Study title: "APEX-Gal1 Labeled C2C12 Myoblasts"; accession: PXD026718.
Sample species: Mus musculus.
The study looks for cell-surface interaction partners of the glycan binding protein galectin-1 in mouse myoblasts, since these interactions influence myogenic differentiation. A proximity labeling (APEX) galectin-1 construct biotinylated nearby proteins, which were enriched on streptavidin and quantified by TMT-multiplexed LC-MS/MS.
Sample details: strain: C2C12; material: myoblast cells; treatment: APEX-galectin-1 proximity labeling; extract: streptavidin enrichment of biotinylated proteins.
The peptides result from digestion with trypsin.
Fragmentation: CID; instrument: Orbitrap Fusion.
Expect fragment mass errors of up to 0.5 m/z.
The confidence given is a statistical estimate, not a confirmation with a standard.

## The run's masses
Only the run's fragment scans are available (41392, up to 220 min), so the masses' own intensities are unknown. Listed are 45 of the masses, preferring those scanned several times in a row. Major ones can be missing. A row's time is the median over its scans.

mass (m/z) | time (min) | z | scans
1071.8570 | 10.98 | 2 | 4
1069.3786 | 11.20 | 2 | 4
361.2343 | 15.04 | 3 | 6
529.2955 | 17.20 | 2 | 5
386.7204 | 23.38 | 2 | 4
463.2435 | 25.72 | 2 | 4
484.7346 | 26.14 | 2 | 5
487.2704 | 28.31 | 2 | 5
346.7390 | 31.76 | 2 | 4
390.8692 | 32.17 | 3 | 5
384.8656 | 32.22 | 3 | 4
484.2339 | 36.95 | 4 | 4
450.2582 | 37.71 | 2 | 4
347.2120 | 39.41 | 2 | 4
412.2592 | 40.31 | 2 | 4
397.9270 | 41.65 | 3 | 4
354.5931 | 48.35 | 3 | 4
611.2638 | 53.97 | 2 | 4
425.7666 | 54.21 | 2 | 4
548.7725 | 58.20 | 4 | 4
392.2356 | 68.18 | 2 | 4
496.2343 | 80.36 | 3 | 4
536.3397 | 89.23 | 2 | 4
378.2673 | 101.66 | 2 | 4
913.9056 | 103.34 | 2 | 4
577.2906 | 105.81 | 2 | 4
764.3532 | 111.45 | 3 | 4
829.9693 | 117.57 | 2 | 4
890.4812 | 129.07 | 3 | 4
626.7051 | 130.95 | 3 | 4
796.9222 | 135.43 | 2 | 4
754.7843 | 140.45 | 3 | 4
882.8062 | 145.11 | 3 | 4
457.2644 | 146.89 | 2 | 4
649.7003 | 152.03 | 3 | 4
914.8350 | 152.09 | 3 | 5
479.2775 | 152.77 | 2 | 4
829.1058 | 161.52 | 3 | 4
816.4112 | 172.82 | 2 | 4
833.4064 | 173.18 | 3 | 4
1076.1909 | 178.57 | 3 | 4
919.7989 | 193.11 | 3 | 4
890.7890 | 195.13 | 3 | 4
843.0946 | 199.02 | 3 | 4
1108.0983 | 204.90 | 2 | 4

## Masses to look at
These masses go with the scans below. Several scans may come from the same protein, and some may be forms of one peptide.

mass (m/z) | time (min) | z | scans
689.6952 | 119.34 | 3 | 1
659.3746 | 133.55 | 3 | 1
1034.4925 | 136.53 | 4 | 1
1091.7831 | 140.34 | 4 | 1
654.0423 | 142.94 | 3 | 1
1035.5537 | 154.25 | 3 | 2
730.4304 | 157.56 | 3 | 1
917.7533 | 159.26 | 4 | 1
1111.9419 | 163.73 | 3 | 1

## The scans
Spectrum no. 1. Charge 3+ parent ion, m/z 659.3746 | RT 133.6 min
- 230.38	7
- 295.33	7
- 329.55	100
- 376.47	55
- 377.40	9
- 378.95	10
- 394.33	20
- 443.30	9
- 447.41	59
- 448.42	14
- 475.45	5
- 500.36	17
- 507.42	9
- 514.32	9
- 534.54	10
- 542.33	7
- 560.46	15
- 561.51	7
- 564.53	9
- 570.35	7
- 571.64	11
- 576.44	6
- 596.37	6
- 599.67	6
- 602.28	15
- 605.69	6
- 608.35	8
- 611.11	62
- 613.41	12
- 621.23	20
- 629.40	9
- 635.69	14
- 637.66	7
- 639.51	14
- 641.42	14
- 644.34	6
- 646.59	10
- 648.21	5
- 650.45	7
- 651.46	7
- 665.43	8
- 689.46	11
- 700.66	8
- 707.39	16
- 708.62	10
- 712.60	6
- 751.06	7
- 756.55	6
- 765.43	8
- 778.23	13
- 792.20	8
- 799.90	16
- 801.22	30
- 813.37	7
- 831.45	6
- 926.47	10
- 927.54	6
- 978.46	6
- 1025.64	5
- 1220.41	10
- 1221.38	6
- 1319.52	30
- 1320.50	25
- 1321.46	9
Candidate sequences: {"M[Oxidation]FVLTVAAENQVPLAK[TMT6plex]": 0.99}
From: Cadherin-2 (Cdh2, P15116)
Annotation:
- 230.38	7 (?)
- 295.33	7 (b2)
- 329.55	100 (y4^2)
- 376.47	55 (y1)
- 377.40	9 (y1+i)
- 378.95	10 (y5^2)
- 394.33	20 (b3)
- 443.30	9 (?)
- 447.41	59 (y2)
- 448.42	14 (y2+i)
- 475.45	5 (?)
- 500.36	17 (?)
- 507.42	9 (b4)
- 514.32	9 (?)
- 534.54	10 (?)
- 542.33	7 (y3-H2O)
- 560.46	15 (y3)
- 561.51	7 (y3+i)
- 564.53	9 (y8^2)
- 570.35	7 (?)
- 571.64	11 (?)
- 576.44	6 (?)
- 596.37	6 (?)
- 599.67	6 (?)
- 602.28	15 (?)
- 605.69	6 (?)
- 608.35	8 (b5)
- 611.11	62 (b11^2)
- 613.41	12 (?)
- 621.23	20 (?)
- 629.40	9 (?)
- 635.69	14 (y10^2)
- 637.66	7 (?)
- 639.51	14 (y4-H2O)
- 641.42	14 (?)
- 644.34	6 (?)
- 646.59	10 (?)
- 648.21	5 (?)
- 650.45	7 (?)
- 651.46	7 (b12-H2O^2)
- 665.43	8 (?)
- 689.46	11 (b6-H2O)
- 700.66	8 (?)
- 707.39	16 (b6)
- 708.62	10 (?)
- 712.60	6 (?)
- 751.06	7 (?)
- 756.55	6 (y5)
- 765.43	8 (b14^2)
- 778.23	13 (b7)
- 792.20	8 (y13^2 or b15-H2O^2)
- 799.90	16 (?)
- 801.22	30 (b15^2)
- 813.37	7 (?)
- 831.45	6 (b8-H2O)
- 926.47	10 (?)
- 927.54	6 (?)
- 978.46	6 (b9)
- 1025.64	5 (?)
- 1220.41	10 (?)
- 1221.38	6 (?)
- 1319.52	30 (b12)
- 1320.50	25 (b12+i)
- 1321.46	9 (?)

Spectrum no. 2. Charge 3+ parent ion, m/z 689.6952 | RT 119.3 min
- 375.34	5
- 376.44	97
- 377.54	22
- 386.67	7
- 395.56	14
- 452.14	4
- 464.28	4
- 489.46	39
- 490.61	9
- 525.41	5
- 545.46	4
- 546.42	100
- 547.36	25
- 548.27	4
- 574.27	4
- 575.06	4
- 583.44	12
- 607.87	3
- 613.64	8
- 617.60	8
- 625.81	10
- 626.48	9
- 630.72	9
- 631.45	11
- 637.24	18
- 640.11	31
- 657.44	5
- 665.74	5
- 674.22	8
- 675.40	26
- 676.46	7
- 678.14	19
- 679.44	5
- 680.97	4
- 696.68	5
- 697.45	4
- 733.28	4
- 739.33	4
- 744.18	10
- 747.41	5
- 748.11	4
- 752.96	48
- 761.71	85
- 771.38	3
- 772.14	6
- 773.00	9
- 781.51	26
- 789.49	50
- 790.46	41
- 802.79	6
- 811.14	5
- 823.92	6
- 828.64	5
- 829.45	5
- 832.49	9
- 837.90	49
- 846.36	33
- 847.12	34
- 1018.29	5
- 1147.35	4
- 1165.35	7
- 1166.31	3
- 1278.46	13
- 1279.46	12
Candidate sequences: {"SAAPHPGDIGDFINEGLK[TMT6plex]": 0.99}
From: Cadherin-2 (Cdh2, P15116)
Annotation:
- 375.34	5 (?)
- 376.44	97 (y1)
- 377.54	22 (y1+i)
- 386.67	7 (?)
- 395.56	14 (y5^2)
- 452.14	4 (?)
- 464.28	4 (b5)
- 489.46	39 (y2)
- 490.61	9 (y2+i)
- 525.41	5 (y7^2)
- 545.46	4 (?)
- 546.42	100 (y3)
- 547.36	25 (y3+i)
- 548.27	4 (?)
- 574.27	4 (?)
- 575.06	4 (?)
- 583.44	12 (b12^2)
- 607.87	3 (?)
- 613.64	8 (y15^3)
- 617.60	8 (?)
- 625.81	10 (?)
- 626.48	9 (?)
- 630.72	9 (?)
- 631.45	11 (?)
- 637.24	18 (y16^3)
- 640.11	31 (b13^2)
- 657.44	5 (y4-H2O)
- 665.74	5 (?)
- 674.22	8 (?)
- 675.40	26 (y4)
- 676.46	7 (y4+i)
- 678.14	19 (?)
- 679.44	5 (?)
- 680.97	4 (?)
- 696.68	5 (?)
- 697.45	4 (?)
- 733.28	4 (b8)
- 739.33	4 (?)
- 744.18	10 (?)
- 747.41	5 (?)
- 748.11	4 (?)
- 752.96	48 (?)
- 761.71	85 (b15^2)
- 771.38	3 (y5-H2O)
- 772.14	6 (?)
- 773.00	9 (?)
- 781.51	26 (?)
- 789.49	50 (y5)
- 790.46	41 (?)
- 802.79	6 (y13^2)
- 811.14	5 (?)
- 823.92	6 (?)
- 828.64	5 (?)
- 829.45	5 (?)
- 832.49	9 (?)
- 837.90	49 (?)
- 846.36	33 (b9 or b17^2)
- 847.12	34 (?)
- 1018.29	5 (b11)
- 1147.35	4 (?)
- 1165.35	7 (b12)
- 1166.31	3 (b12+i)
- 1278.46	13 (b13)
- 1279.46	12 (b13+i)

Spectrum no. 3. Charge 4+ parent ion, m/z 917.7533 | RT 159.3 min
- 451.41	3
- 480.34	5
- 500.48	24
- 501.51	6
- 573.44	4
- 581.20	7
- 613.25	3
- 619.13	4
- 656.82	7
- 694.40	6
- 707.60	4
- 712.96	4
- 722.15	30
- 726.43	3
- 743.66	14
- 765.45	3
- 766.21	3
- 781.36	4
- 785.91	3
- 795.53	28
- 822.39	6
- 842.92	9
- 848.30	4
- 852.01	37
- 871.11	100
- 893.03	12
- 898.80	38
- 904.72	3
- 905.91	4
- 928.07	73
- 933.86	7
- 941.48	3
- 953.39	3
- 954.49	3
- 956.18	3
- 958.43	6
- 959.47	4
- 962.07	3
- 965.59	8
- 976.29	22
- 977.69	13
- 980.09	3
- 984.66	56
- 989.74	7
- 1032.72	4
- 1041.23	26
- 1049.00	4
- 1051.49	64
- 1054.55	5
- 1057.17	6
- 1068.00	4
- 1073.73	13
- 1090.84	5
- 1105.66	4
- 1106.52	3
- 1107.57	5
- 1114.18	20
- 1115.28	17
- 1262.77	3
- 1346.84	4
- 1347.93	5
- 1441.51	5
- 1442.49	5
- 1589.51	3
Candidate sequences: {"YSVTGPGADQPPTGIFIINPISGQLSVTK[TMT6plex]PLDR": 0.99}
From: Cadherin-2 (Cdh2, P15116)
Annotation:
- 451.41	3 (b4)
- 480.34	5 (?)
- 500.48	24 (y4)
- 501.51	6 (y4+i)
- 573.44	4 (?)
- 581.20	7 (?)
- 613.25	3 (?)
- 619.13	4 (?)
- 656.82	7 (?)
- 694.40	6 (?)
- 707.60	4 (?)
- 712.96	4 (?)
- 722.15	30 (y11^2)
- 726.43	3 (?)
- 743.66	14 (?)
- 765.45	3 (?)
- 766.21	3 (?)
- 781.36	4 (?)
- 785.91	3 (?)
- 795.53	28 (?)
- 822.39	6 (?)
- 842.92	9 (b17-H2O^2)
- 848.30	4 (?)
- 852.01	37 (?)
- 871.11	100 (?)
- 893.03	12 (?)
- 898.80	38 (?)
- 904.72	3 (?)
- 905.91	4 (?)
- 928.07	73 (?)
- 933.86	7 (?)
- 941.48	3 (?)
- 953.39	3 (?)
- 954.49	3 (?)
- 956.18	3 (?)
- 958.43	6 (?)
- 959.47	4 (?)
- 962.07	3 (?)
- 965.59	8 (?)
- 976.29	22 (?)
- 977.69	13 (?)
- 980.09	3 (?)
- 984.66	56 (?)
- 989.74	7 (?)
- 1032.72	4 (?)
- 1041.23	26 (?)
- 1049.00	4 (?)
- 1051.49	64 (?)
- 1054.55	5 (?)
- 1057.17	6 (?)
- 1068.00	4 (?)
- 1073.73	13 (b11)
- 1090.84	5 (?)
- 1105.66	4 (?)
- 1106.52	3 (?)
- 1107.57	5 (?)
- 1114.18	20 (?)
- 1115.28	17 (?)
- 1262.77	3 (b25^2)
- 1346.84	4 (?)
- 1347.93	5 (?)
- 1441.51	5 (?)
- 1442.49	5 (?)
- 1589.51	3 (?)

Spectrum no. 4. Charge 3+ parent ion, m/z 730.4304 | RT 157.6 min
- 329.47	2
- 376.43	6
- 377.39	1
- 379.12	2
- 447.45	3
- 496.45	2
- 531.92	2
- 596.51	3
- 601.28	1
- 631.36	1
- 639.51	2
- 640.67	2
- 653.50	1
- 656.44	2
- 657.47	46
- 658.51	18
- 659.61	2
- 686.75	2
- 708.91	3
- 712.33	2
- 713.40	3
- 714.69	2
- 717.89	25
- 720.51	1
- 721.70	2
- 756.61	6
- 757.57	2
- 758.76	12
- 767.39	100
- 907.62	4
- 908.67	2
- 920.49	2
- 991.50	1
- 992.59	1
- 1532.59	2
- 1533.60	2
Compared with scan 1, this peptide measures about 213.17 Da heavier. Recurring here: that scan's y1, y2, y4^2 and y5. Moved by the same mass, divided by the ion's charge: scan 1's b4 to 720.51, b6 to 920.49, b15^2 to 907.62.
Candidate sequences: {"[TMT6plex]-MFVLTVAAENQVPLAK[TMT6plex]": 0.90}
From: Cadherin-2 (Cdh2, P15116)
Annotation:
- 329.47	2 (y4^2)
- 376.43	6 (y1)
- 377.39	1 (y1+i)
- 379.12	2 (?)
- 447.45	3 (y2)
- 496.45	2 (?)
- 531.92	2 (?)
- 596.51	3 (b9^2)
- 601.28	1 (?)
- 631.36	1 (?)
- 639.51	2 (y4-H2O)
- 640.67	2 (?)
- 653.50	1 (?)
- 656.44	2 (?)
- 657.47	46 (y4)
- 658.51	18 (y4+i)
- 659.61	2 (?)
- 686.75	2 (?)
- 708.91	3 (?)
- 712.33	2 (?)
- 713.40	3 (?)
- 714.69	2 (?)
- 717.89	25 (?)
- 720.51	1 (b4)
- 721.70	2 (?)
- 756.61	6 (y5)
- 757.57	2 (y5+i)
- 758.76	12 (?)
- 767.39	100 (b12^2)
- 907.62	4 (b15^2)
- 908.67	2 (?)
- 920.49	2 (b6)
- 991.50	1 (?)
- 992.59	1 (?)
- 1532.59	2 (?)
- 1533.60	2 (?)

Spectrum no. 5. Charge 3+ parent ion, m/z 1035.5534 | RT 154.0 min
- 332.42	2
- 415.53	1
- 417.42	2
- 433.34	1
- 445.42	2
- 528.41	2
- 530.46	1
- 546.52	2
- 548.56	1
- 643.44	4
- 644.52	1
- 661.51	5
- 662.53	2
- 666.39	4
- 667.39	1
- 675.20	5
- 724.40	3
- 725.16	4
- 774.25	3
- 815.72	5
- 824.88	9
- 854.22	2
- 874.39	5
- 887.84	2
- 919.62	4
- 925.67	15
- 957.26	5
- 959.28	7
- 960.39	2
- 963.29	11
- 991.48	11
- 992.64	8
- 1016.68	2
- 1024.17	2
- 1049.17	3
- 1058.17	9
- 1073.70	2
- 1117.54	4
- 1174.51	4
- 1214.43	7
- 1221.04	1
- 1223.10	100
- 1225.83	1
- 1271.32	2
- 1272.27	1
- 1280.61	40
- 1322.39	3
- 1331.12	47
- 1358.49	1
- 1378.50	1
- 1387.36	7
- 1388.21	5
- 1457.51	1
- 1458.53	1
Candidate sequences: {"FAILTDPNSNDGLVTVVK[TMT6plex]PIDFETNR": 0.99}
From: Cadherin-2 (Cdh2, P15116)
Annotation:
- 332.42	2 (b3)
- 415.53	1 (?)
- 417.42	2 (?)
- 433.34	1 (?)
- 445.42	2 (?)
- 528.41	2 (?)
- 530.46	1 (?)
- 546.52	2 (?)
- 548.56	1 (?)
- 643.44	4 (b6-H2O)
- 644.52	1 (b6-H2O+i)
- 661.51	5 (b6)
- 662.53	2 (b6+i)
- 666.39	4 (y5)
- 667.39	1 (y5+i)
- 675.20	5 (y9^2)
- 724.40	3 (y10^2)
- 725.16	4 (?)
- 774.25	3 (y11^2)
- 815.72	5 (?)
- 824.88	9 (y12^2)
- 854.22	2 (?)
- 874.39	5 (y13^2)
- 887.84	2 (?)
- 919.62	4 (?)
- 925.67	15 (?)
- 957.26	5 (?)
- 959.28	7 (?)
- 960.39	2 (?)
- 963.29	11 (y24^3)
- 991.48	11 (y8)
- 992.64	8 (y8+i)
- 1016.68	2 (?)
- 1024.17	2 (?)
- 1049.17	3 (?)
- 1058.17	9 (?)
- 1073.70	2 (?)
- 1117.54	4 (y18^2)
- 1174.51	4 (y19^2)
- 1214.43	7 (?)
- 1221.04	1 (?)
- 1223.10	100 (y20^2)
- 1225.83	1 (?)
- 1271.32	2 (?)
- 1272.27	1 (?)
- 1280.61	40 (y21^2)
- 1322.39	3 (?)
- 1331.12	47 (y22^2)
- 1358.49	1 (?)
- 1378.50	1 (?)
- 1387.36	7 (y23^2)
- 1388.21	5 (?)
- 1457.51	1 (?)
- 1458.53	1 (?)

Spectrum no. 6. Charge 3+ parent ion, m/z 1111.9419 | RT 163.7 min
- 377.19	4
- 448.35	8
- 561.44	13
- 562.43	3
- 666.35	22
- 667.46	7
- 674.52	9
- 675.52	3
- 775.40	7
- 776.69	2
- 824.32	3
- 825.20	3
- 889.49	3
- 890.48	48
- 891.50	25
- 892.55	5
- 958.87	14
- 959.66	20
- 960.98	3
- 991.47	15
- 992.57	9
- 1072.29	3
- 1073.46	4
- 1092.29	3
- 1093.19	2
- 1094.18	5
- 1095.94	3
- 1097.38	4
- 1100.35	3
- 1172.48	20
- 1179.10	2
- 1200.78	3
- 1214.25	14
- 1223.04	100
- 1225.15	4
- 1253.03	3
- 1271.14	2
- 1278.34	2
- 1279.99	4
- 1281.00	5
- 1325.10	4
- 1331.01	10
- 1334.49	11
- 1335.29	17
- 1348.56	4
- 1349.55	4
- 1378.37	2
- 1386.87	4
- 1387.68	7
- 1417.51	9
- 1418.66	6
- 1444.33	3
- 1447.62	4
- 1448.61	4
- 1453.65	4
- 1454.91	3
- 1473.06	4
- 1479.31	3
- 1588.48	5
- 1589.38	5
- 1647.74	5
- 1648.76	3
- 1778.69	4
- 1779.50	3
Compared with scan 5, the neutral mass is about 229.17 Da heavier. Shared peaks include that scan's y5, y8, y20^2 and y22^2. Moved by the same mass: that scan's b3 to 561.44, b6 to 890.48.
Candidate sequences: {"[TMT6plex]-FAILTDPNSNDGLVTVVK[TMT6plex]PIDFETNR": 0.99}
From: Cadherin-2 (Cdh2, P15116)
Annotation:
- 377.19	4 (b1)
- 448.35	8 (b2)
- 561.44	13 (b3)
- 562.43	3 (b3+i)
- 666.35	22 (y5)
- 667.46	7 (y5+i)
- 674.52	9 (b4)
- 675.52	3 (b4+i)
- 775.40	7 (b5)
- 776.69	2 (?)
- 824.32	3 (?)
- 825.20	3 (?)
- 889.49	3 (?)
- 890.48	48 (b6)
- 891.50	25 (b6+i)
- 892.55	5 (?)
- 958.87	14 (y15^2)
- 959.66	20 (?)
- 960.98	3 (?)
- 991.47	15 (y8)
- 992.57	9 (y8+i)
- 1072.29	3 (?)
- 1073.46	4 (?)
- 1092.29	3 (?)
- 1093.19	2 (?)
- 1094.18	5 (?)
- 1095.94	3 (?)
- 1097.38	4 (?)
- 1100.35	3 (?)
- 1172.48	20 (b18^2)
- 1179.10	2 (?)
- 1200.78	3 (?)
- 1214.25	14 (?)
- 1223.04	100 (y20^2)
- 1225.15	4 (?)
- 1253.03	3 (?)
- 1271.14	2 (?)
- 1278.34	2 (?)
- 1279.99	4 (?)
- 1281.00	5 (?)
- 1325.10	4 (?)
- 1331.01	10 (y22^2)
- 1334.49	11 (b21^2)
- 1335.29	17 (?)
- 1348.56	4 (y9)
- 1349.55	4 (y9+i)
- 1378.37	2 (?)
- 1386.87	4 (?)
- 1387.68	7 (?)
- 1417.51	9 (b11)
- 1418.66	6 (b11+i)
- 1444.33	3 (?)
- 1447.62	4 (y10)
- 1448.61	4 (y10+i)
- 1453.65	4 (?)
- 1454.91	3 (?)
- 1473.06	4 (b23^2)
- 1479.31	3 (y25^2)
- 1588.48	5 (?)
- 1589.38	5 (?)
- 1647.74	5 (y12)
- 1648.76	3 (y12+i)
- 1778.69	4 (?)
- 1779.50	3 (?)

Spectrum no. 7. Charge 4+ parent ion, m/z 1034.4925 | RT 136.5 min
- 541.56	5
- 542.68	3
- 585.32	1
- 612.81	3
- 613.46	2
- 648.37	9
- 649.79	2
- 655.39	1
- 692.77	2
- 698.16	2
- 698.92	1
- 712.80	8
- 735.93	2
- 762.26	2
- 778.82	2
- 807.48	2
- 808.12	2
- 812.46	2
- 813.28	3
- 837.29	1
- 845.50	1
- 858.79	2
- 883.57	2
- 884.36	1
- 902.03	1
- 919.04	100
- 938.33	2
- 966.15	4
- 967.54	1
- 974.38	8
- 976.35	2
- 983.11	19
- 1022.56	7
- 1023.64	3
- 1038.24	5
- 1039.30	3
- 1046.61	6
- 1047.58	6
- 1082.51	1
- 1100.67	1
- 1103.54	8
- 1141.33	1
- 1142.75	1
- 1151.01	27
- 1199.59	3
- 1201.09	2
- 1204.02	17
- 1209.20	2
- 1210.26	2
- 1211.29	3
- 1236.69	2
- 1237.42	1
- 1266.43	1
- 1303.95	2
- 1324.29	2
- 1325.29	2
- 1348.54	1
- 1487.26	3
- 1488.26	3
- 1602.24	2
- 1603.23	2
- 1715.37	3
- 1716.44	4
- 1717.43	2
Candidate sequences: {"YDEEGGGEEDQDYDLSQLQQPDTVEPDAIK[TMT6plex]PVGIR": 0.99}
From: Cadherin-2 (Cdh2, P15116)
Annotation:
- 541.56	5 (?)
- 542.68	3 (?)
- 585.32	1 (?)
- 612.81	3 (?)
- 613.46	2 (?)
- 648.37	9 (y10^2)
- 649.79	2 (?)
- 655.39	1 (?)
- 692.77	2 (?)
- 698.16	2 (?)
- 698.92	1 (?)
- 712.80	8 (?)
- 735.93	2 (?)
- 762.26	2 (?)
- 778.82	2 (?)
- 807.48	2 (y20^3)
- 808.12	2 (?)
- 812.46	2 (?)
- 813.28	3 (?)
- 837.29	1 (?)
- 845.50	1 (?)
- 858.79	2 (?)
- 883.57	2 (y22^3)
- 884.36	1 (?)
- 902.03	1 (?)
- 919.04	100 (?)
- 938.33	2 (?)
- 966.15	4 (b9)
- 967.54	1 (?)
- 974.38	8 (?)
- 976.35	2 (?)
- 983.11	19 (?)
- 1022.56	7 (b18^2)
- 1023.64	3 (?)
- 1038.24	5 (?)
- 1039.30	3 (?)
- 1046.61	6 (y17^2)
- 1047.58	6 (?)
- 1082.51	1 (?)
- 1100.67	1 (?)
- 1103.54	8 (?)
- 1141.33	1 (?)
- 1142.75	1 (?)
- 1151.01	27 (?)
- 1199.59	3 (?)
- 1201.09	2 (?)
- 1204.02	17 (?)
- 1209.20	2 (b11)
- 1210.26	2 (?)
- 1211.29	3 (?)
- 1236.69	2 (?)
- 1237.42	1 (?)
- 1266.43	1 (?)
- 1303.95	2 (?)
- 1324.29	2 (?)
- 1325.29	2 (?)
- 1348.54	1 (?)
- 1487.26	3 (b13)
- 1488.26	3 (b13+i)
- 1602.24	2 (b14)
- 1603.23	2 (b14+i)
- 1715.37	3 (b15)
- 1716.44	4 (?)
- 1717.43	2 (?)

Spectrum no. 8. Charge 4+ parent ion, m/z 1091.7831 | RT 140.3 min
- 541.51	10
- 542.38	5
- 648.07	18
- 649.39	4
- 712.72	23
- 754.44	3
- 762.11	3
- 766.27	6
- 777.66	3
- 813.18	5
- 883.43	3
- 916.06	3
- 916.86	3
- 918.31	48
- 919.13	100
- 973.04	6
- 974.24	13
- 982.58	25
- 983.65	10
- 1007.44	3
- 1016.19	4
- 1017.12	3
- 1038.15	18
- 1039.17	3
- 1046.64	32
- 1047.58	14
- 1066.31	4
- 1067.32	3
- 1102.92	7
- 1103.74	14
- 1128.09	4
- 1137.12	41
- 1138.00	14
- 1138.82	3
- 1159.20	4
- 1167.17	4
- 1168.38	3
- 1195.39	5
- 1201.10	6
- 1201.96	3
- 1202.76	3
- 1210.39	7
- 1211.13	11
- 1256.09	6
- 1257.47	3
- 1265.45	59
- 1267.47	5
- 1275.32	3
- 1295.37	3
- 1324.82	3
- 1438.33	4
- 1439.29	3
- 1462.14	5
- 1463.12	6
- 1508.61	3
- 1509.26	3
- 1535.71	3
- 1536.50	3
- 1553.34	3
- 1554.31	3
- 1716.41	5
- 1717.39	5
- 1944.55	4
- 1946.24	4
Against scan 7, the neutral mass is about 229.16 Da heavier. The peaks in common include that scan's y10^2 and y17^2. Shifted by that mass, divided by the ion's charge: that scan's b9 to 1195.39, b18^2 to 1137.12.
Candidate sequences: {"[TMT6plex]-YDEEGGGEEDQDYDLSQLQQPDTVEPDAIK[TMT6plex]PVGIR": 0.99}
From: Cadherin-2 (Cdh2, P15116)
Annotation:
- 541.51	10 (y5)
- 542.38	5 (?)
- 648.07	18 (y10^2)
- 649.39	4 (?)
- 712.72	23 (y11^2)
- 754.44	3 (?)
- 762.11	3 (y12^2)
- 766.27	6 (b4)
- 777.66	3 (?)
- 813.18	5 (?)
- 883.43	3 (?)
- 916.06	3 (?)
- 916.86	3 (?)
- 918.31	48 (y15^2)
- 919.13	100 (?)
- 973.04	6 (?)
- 974.24	13 (?)
- 982.58	25 (y16^2)
- 983.65	10 (?)
- 1007.44	3 (?)
- 1016.19	4 (?)
- 1017.12	3 (?)
- 1038.15	18 (?)
- 1039.17	3 (?)
- 1046.64	32 (y17^2)
- 1047.58	14 (?)
- 1066.31	4 (b8)
- 1067.32	3 (b8+i)
- 1102.92	7 (?)
- 1103.74	14 (?)
- 1128.09	4 (b18-H2O^2)
- 1137.12	41 (b18^2)
- 1138.00	14 (?)
- 1138.82	3 (?)
- 1159.20	4 (?)
- 1167.17	4 (y19^2)
- 1168.38	3 (?)
- 1195.39	5 (b9)
- 1201.10	6 (b19^2)
- 1201.96	3 (?)
- 1202.76	3 (?)
- 1210.39	7 (?)
- 1211.13	11 (y20^2)
- 1256.09	6 (b20-H2O^2)
- 1257.47	3 (?)
- 1265.45	59 (b20^2)
- 1267.47	5 (y21^2)
- 1275.32	3 (?)
- 1295.37	3 (?)
- 1324.82	3 (?)
- 1438.33	4 (?)
- 1439.29	3 (?)
- 1462.14	5 (b24-H2O^2)
- 1463.12	6 (?)
- 1508.61	3 (?)
- 1509.26	3 (?)
- 1535.71	3 (?)
- 1536.50	3 (?)
- 1553.34	3 (?)
- 1554.31	3 (?)
- 1716.41	5 (?)
- 1717.39	5 (?)
- 1944.55	4 (?)
- 1946.24	4 (?)

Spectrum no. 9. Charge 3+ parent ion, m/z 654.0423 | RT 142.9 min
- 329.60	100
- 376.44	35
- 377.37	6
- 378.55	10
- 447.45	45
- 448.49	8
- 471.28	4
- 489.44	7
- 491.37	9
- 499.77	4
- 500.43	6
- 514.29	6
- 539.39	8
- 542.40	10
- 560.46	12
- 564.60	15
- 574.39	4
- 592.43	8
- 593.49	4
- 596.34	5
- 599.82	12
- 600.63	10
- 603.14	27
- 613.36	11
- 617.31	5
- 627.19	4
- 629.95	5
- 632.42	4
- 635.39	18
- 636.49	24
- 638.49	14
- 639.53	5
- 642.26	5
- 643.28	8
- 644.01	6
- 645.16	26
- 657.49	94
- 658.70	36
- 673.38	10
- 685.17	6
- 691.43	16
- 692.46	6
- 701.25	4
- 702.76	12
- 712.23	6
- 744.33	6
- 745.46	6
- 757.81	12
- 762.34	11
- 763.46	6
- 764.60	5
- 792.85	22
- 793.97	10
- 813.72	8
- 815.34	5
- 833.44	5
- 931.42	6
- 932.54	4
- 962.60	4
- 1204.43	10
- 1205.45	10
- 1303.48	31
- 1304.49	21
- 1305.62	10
Relative to scan 4, the neutral mass is about 229.16 Da lighter. Shared peaks include that scan's y1, y2, y4 and y4^2. Shifted by that mass, divided by the ion's charge: scan 4's b4 to 491.37, b6 to 691.43, b15^2 to 792.85.
Candidate sequences: {"MFVLTVAAENQVPLAK[TMT6plex]": 0.99}
From: Cadherin-2 (Cdh2, P15116)
Annotation:
- 329.60	100 (y4^2)
- 376.44	35 (y1)
- 377.37	6 (y1+i)
- 378.55	10 (?)
- 447.45	45 (y2)
- 448.49	8 (y2+i)
- 471.28	4 (?)
- 489.44	7 (?)
- 491.37	9 (b4)
- 499.77	4 (?)
- 500.43	6 (?)
- 514.29	6 (?)
- 539.39	8 (?)
- 542.40	10 (y3-H2O)
- 560.46	12 (y3)
- 564.60	15 (y8^2)
- 574.39	4 (b5-H2O)
- 592.43	8 (b5)
- 593.49	4 (b5+i)
- 596.34	5 (?)
- 599.82	12 (y9^2)
- 600.63	10 (?)
- 603.14	27 (b11^2)
- 613.36	11 (?)
- 617.31	5 (?)
- 627.19	4 (?)
- 629.95	5 (?)
- 632.42	4 (?)
- 635.39	18 (y10^2)
- 636.49	24 (?)
- 638.49	14 (?)
- 639.53	5 (?)
- 642.26	5 (?)
- 643.28	8 (b12-H2O^2)
- 644.01	6 (?)
- 645.16	26 (?)
- 657.49	94 (y4)
- 658.70	36 (?)
- 673.38	10 (b6-H2O)
- 685.17	6 (y11^2)
- 691.43	16 (b6)
- 692.46	6 (b6+i)
- 701.25	4 (?)
- 702.76	12 (?)
- 712.23	6 (?)
- 744.33	6 (?)
- 745.46	6 (?)
- 757.81	12 (b14^2)
- 762.34	11 (b7)
- 763.46	6 (b7+i)
- 764.60	5 (?)
- 792.85	22 (b15^2)
- 793.97	10 (?)
- 813.72	8 (?)
- 815.34	5 (?)
- 833.44	5 (b8)
- 931.42	6 (?)
- 932.54	4 (?)
- 962.60	4 (b9)
- 1204.43	10 (b11)
- 1205.45	10 (b11+i)
- 1303.48	31 (b12)
- 1304.49	21 (b12+i)
- 1305.62	10 (?)

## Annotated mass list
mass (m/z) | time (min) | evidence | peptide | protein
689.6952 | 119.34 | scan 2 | SAAPHPGDIGDFINEGLK[TMT6plex] | Cdh2
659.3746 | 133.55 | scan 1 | M[Oxidation]FVLTVAAENQVPLAK[TMT6plex] | Cdh2
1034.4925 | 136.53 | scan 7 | YDEEGGGEEDQDYDLSQLQQPDTVEPDAIK[TMT6plex]PVGIR | Cdh2
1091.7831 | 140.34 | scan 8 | [TMT6plex]-YDEEGGGEEDQDYDLSQLQQPDTVEPDAIK[TMT6plex]PVGIR | Cdh2
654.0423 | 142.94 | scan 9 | MFVLTVAAENQVPLAK[TMT6plex] | Cdh2
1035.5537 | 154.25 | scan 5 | FAILTDPNSNDGLVTVVK[TMT6plex]PIDFETNR | Cdh2
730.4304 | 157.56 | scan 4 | [TMT6plex]-MFVLTVAAENQVPLAK[TMT6plex] | Cdh2
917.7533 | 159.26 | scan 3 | YSVTGPGADQPPTGIFIINPISGQLSVTK[TMT6plex]PLDR | Cdh2
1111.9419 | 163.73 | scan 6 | [TMT6plex]-FAILTDPNSNDGLVTVVK[TMT6plex]PIDFETNR | Cdh2

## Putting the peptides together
- Scans 1, 2, 3, 4, 5, 6, 7, 8 and 9: 5 peptides of Cadherin-2 (Cdh2, P15116). These scans cover residues 195-227, 431-472, 773-807 and 824-841 of its 906 residues.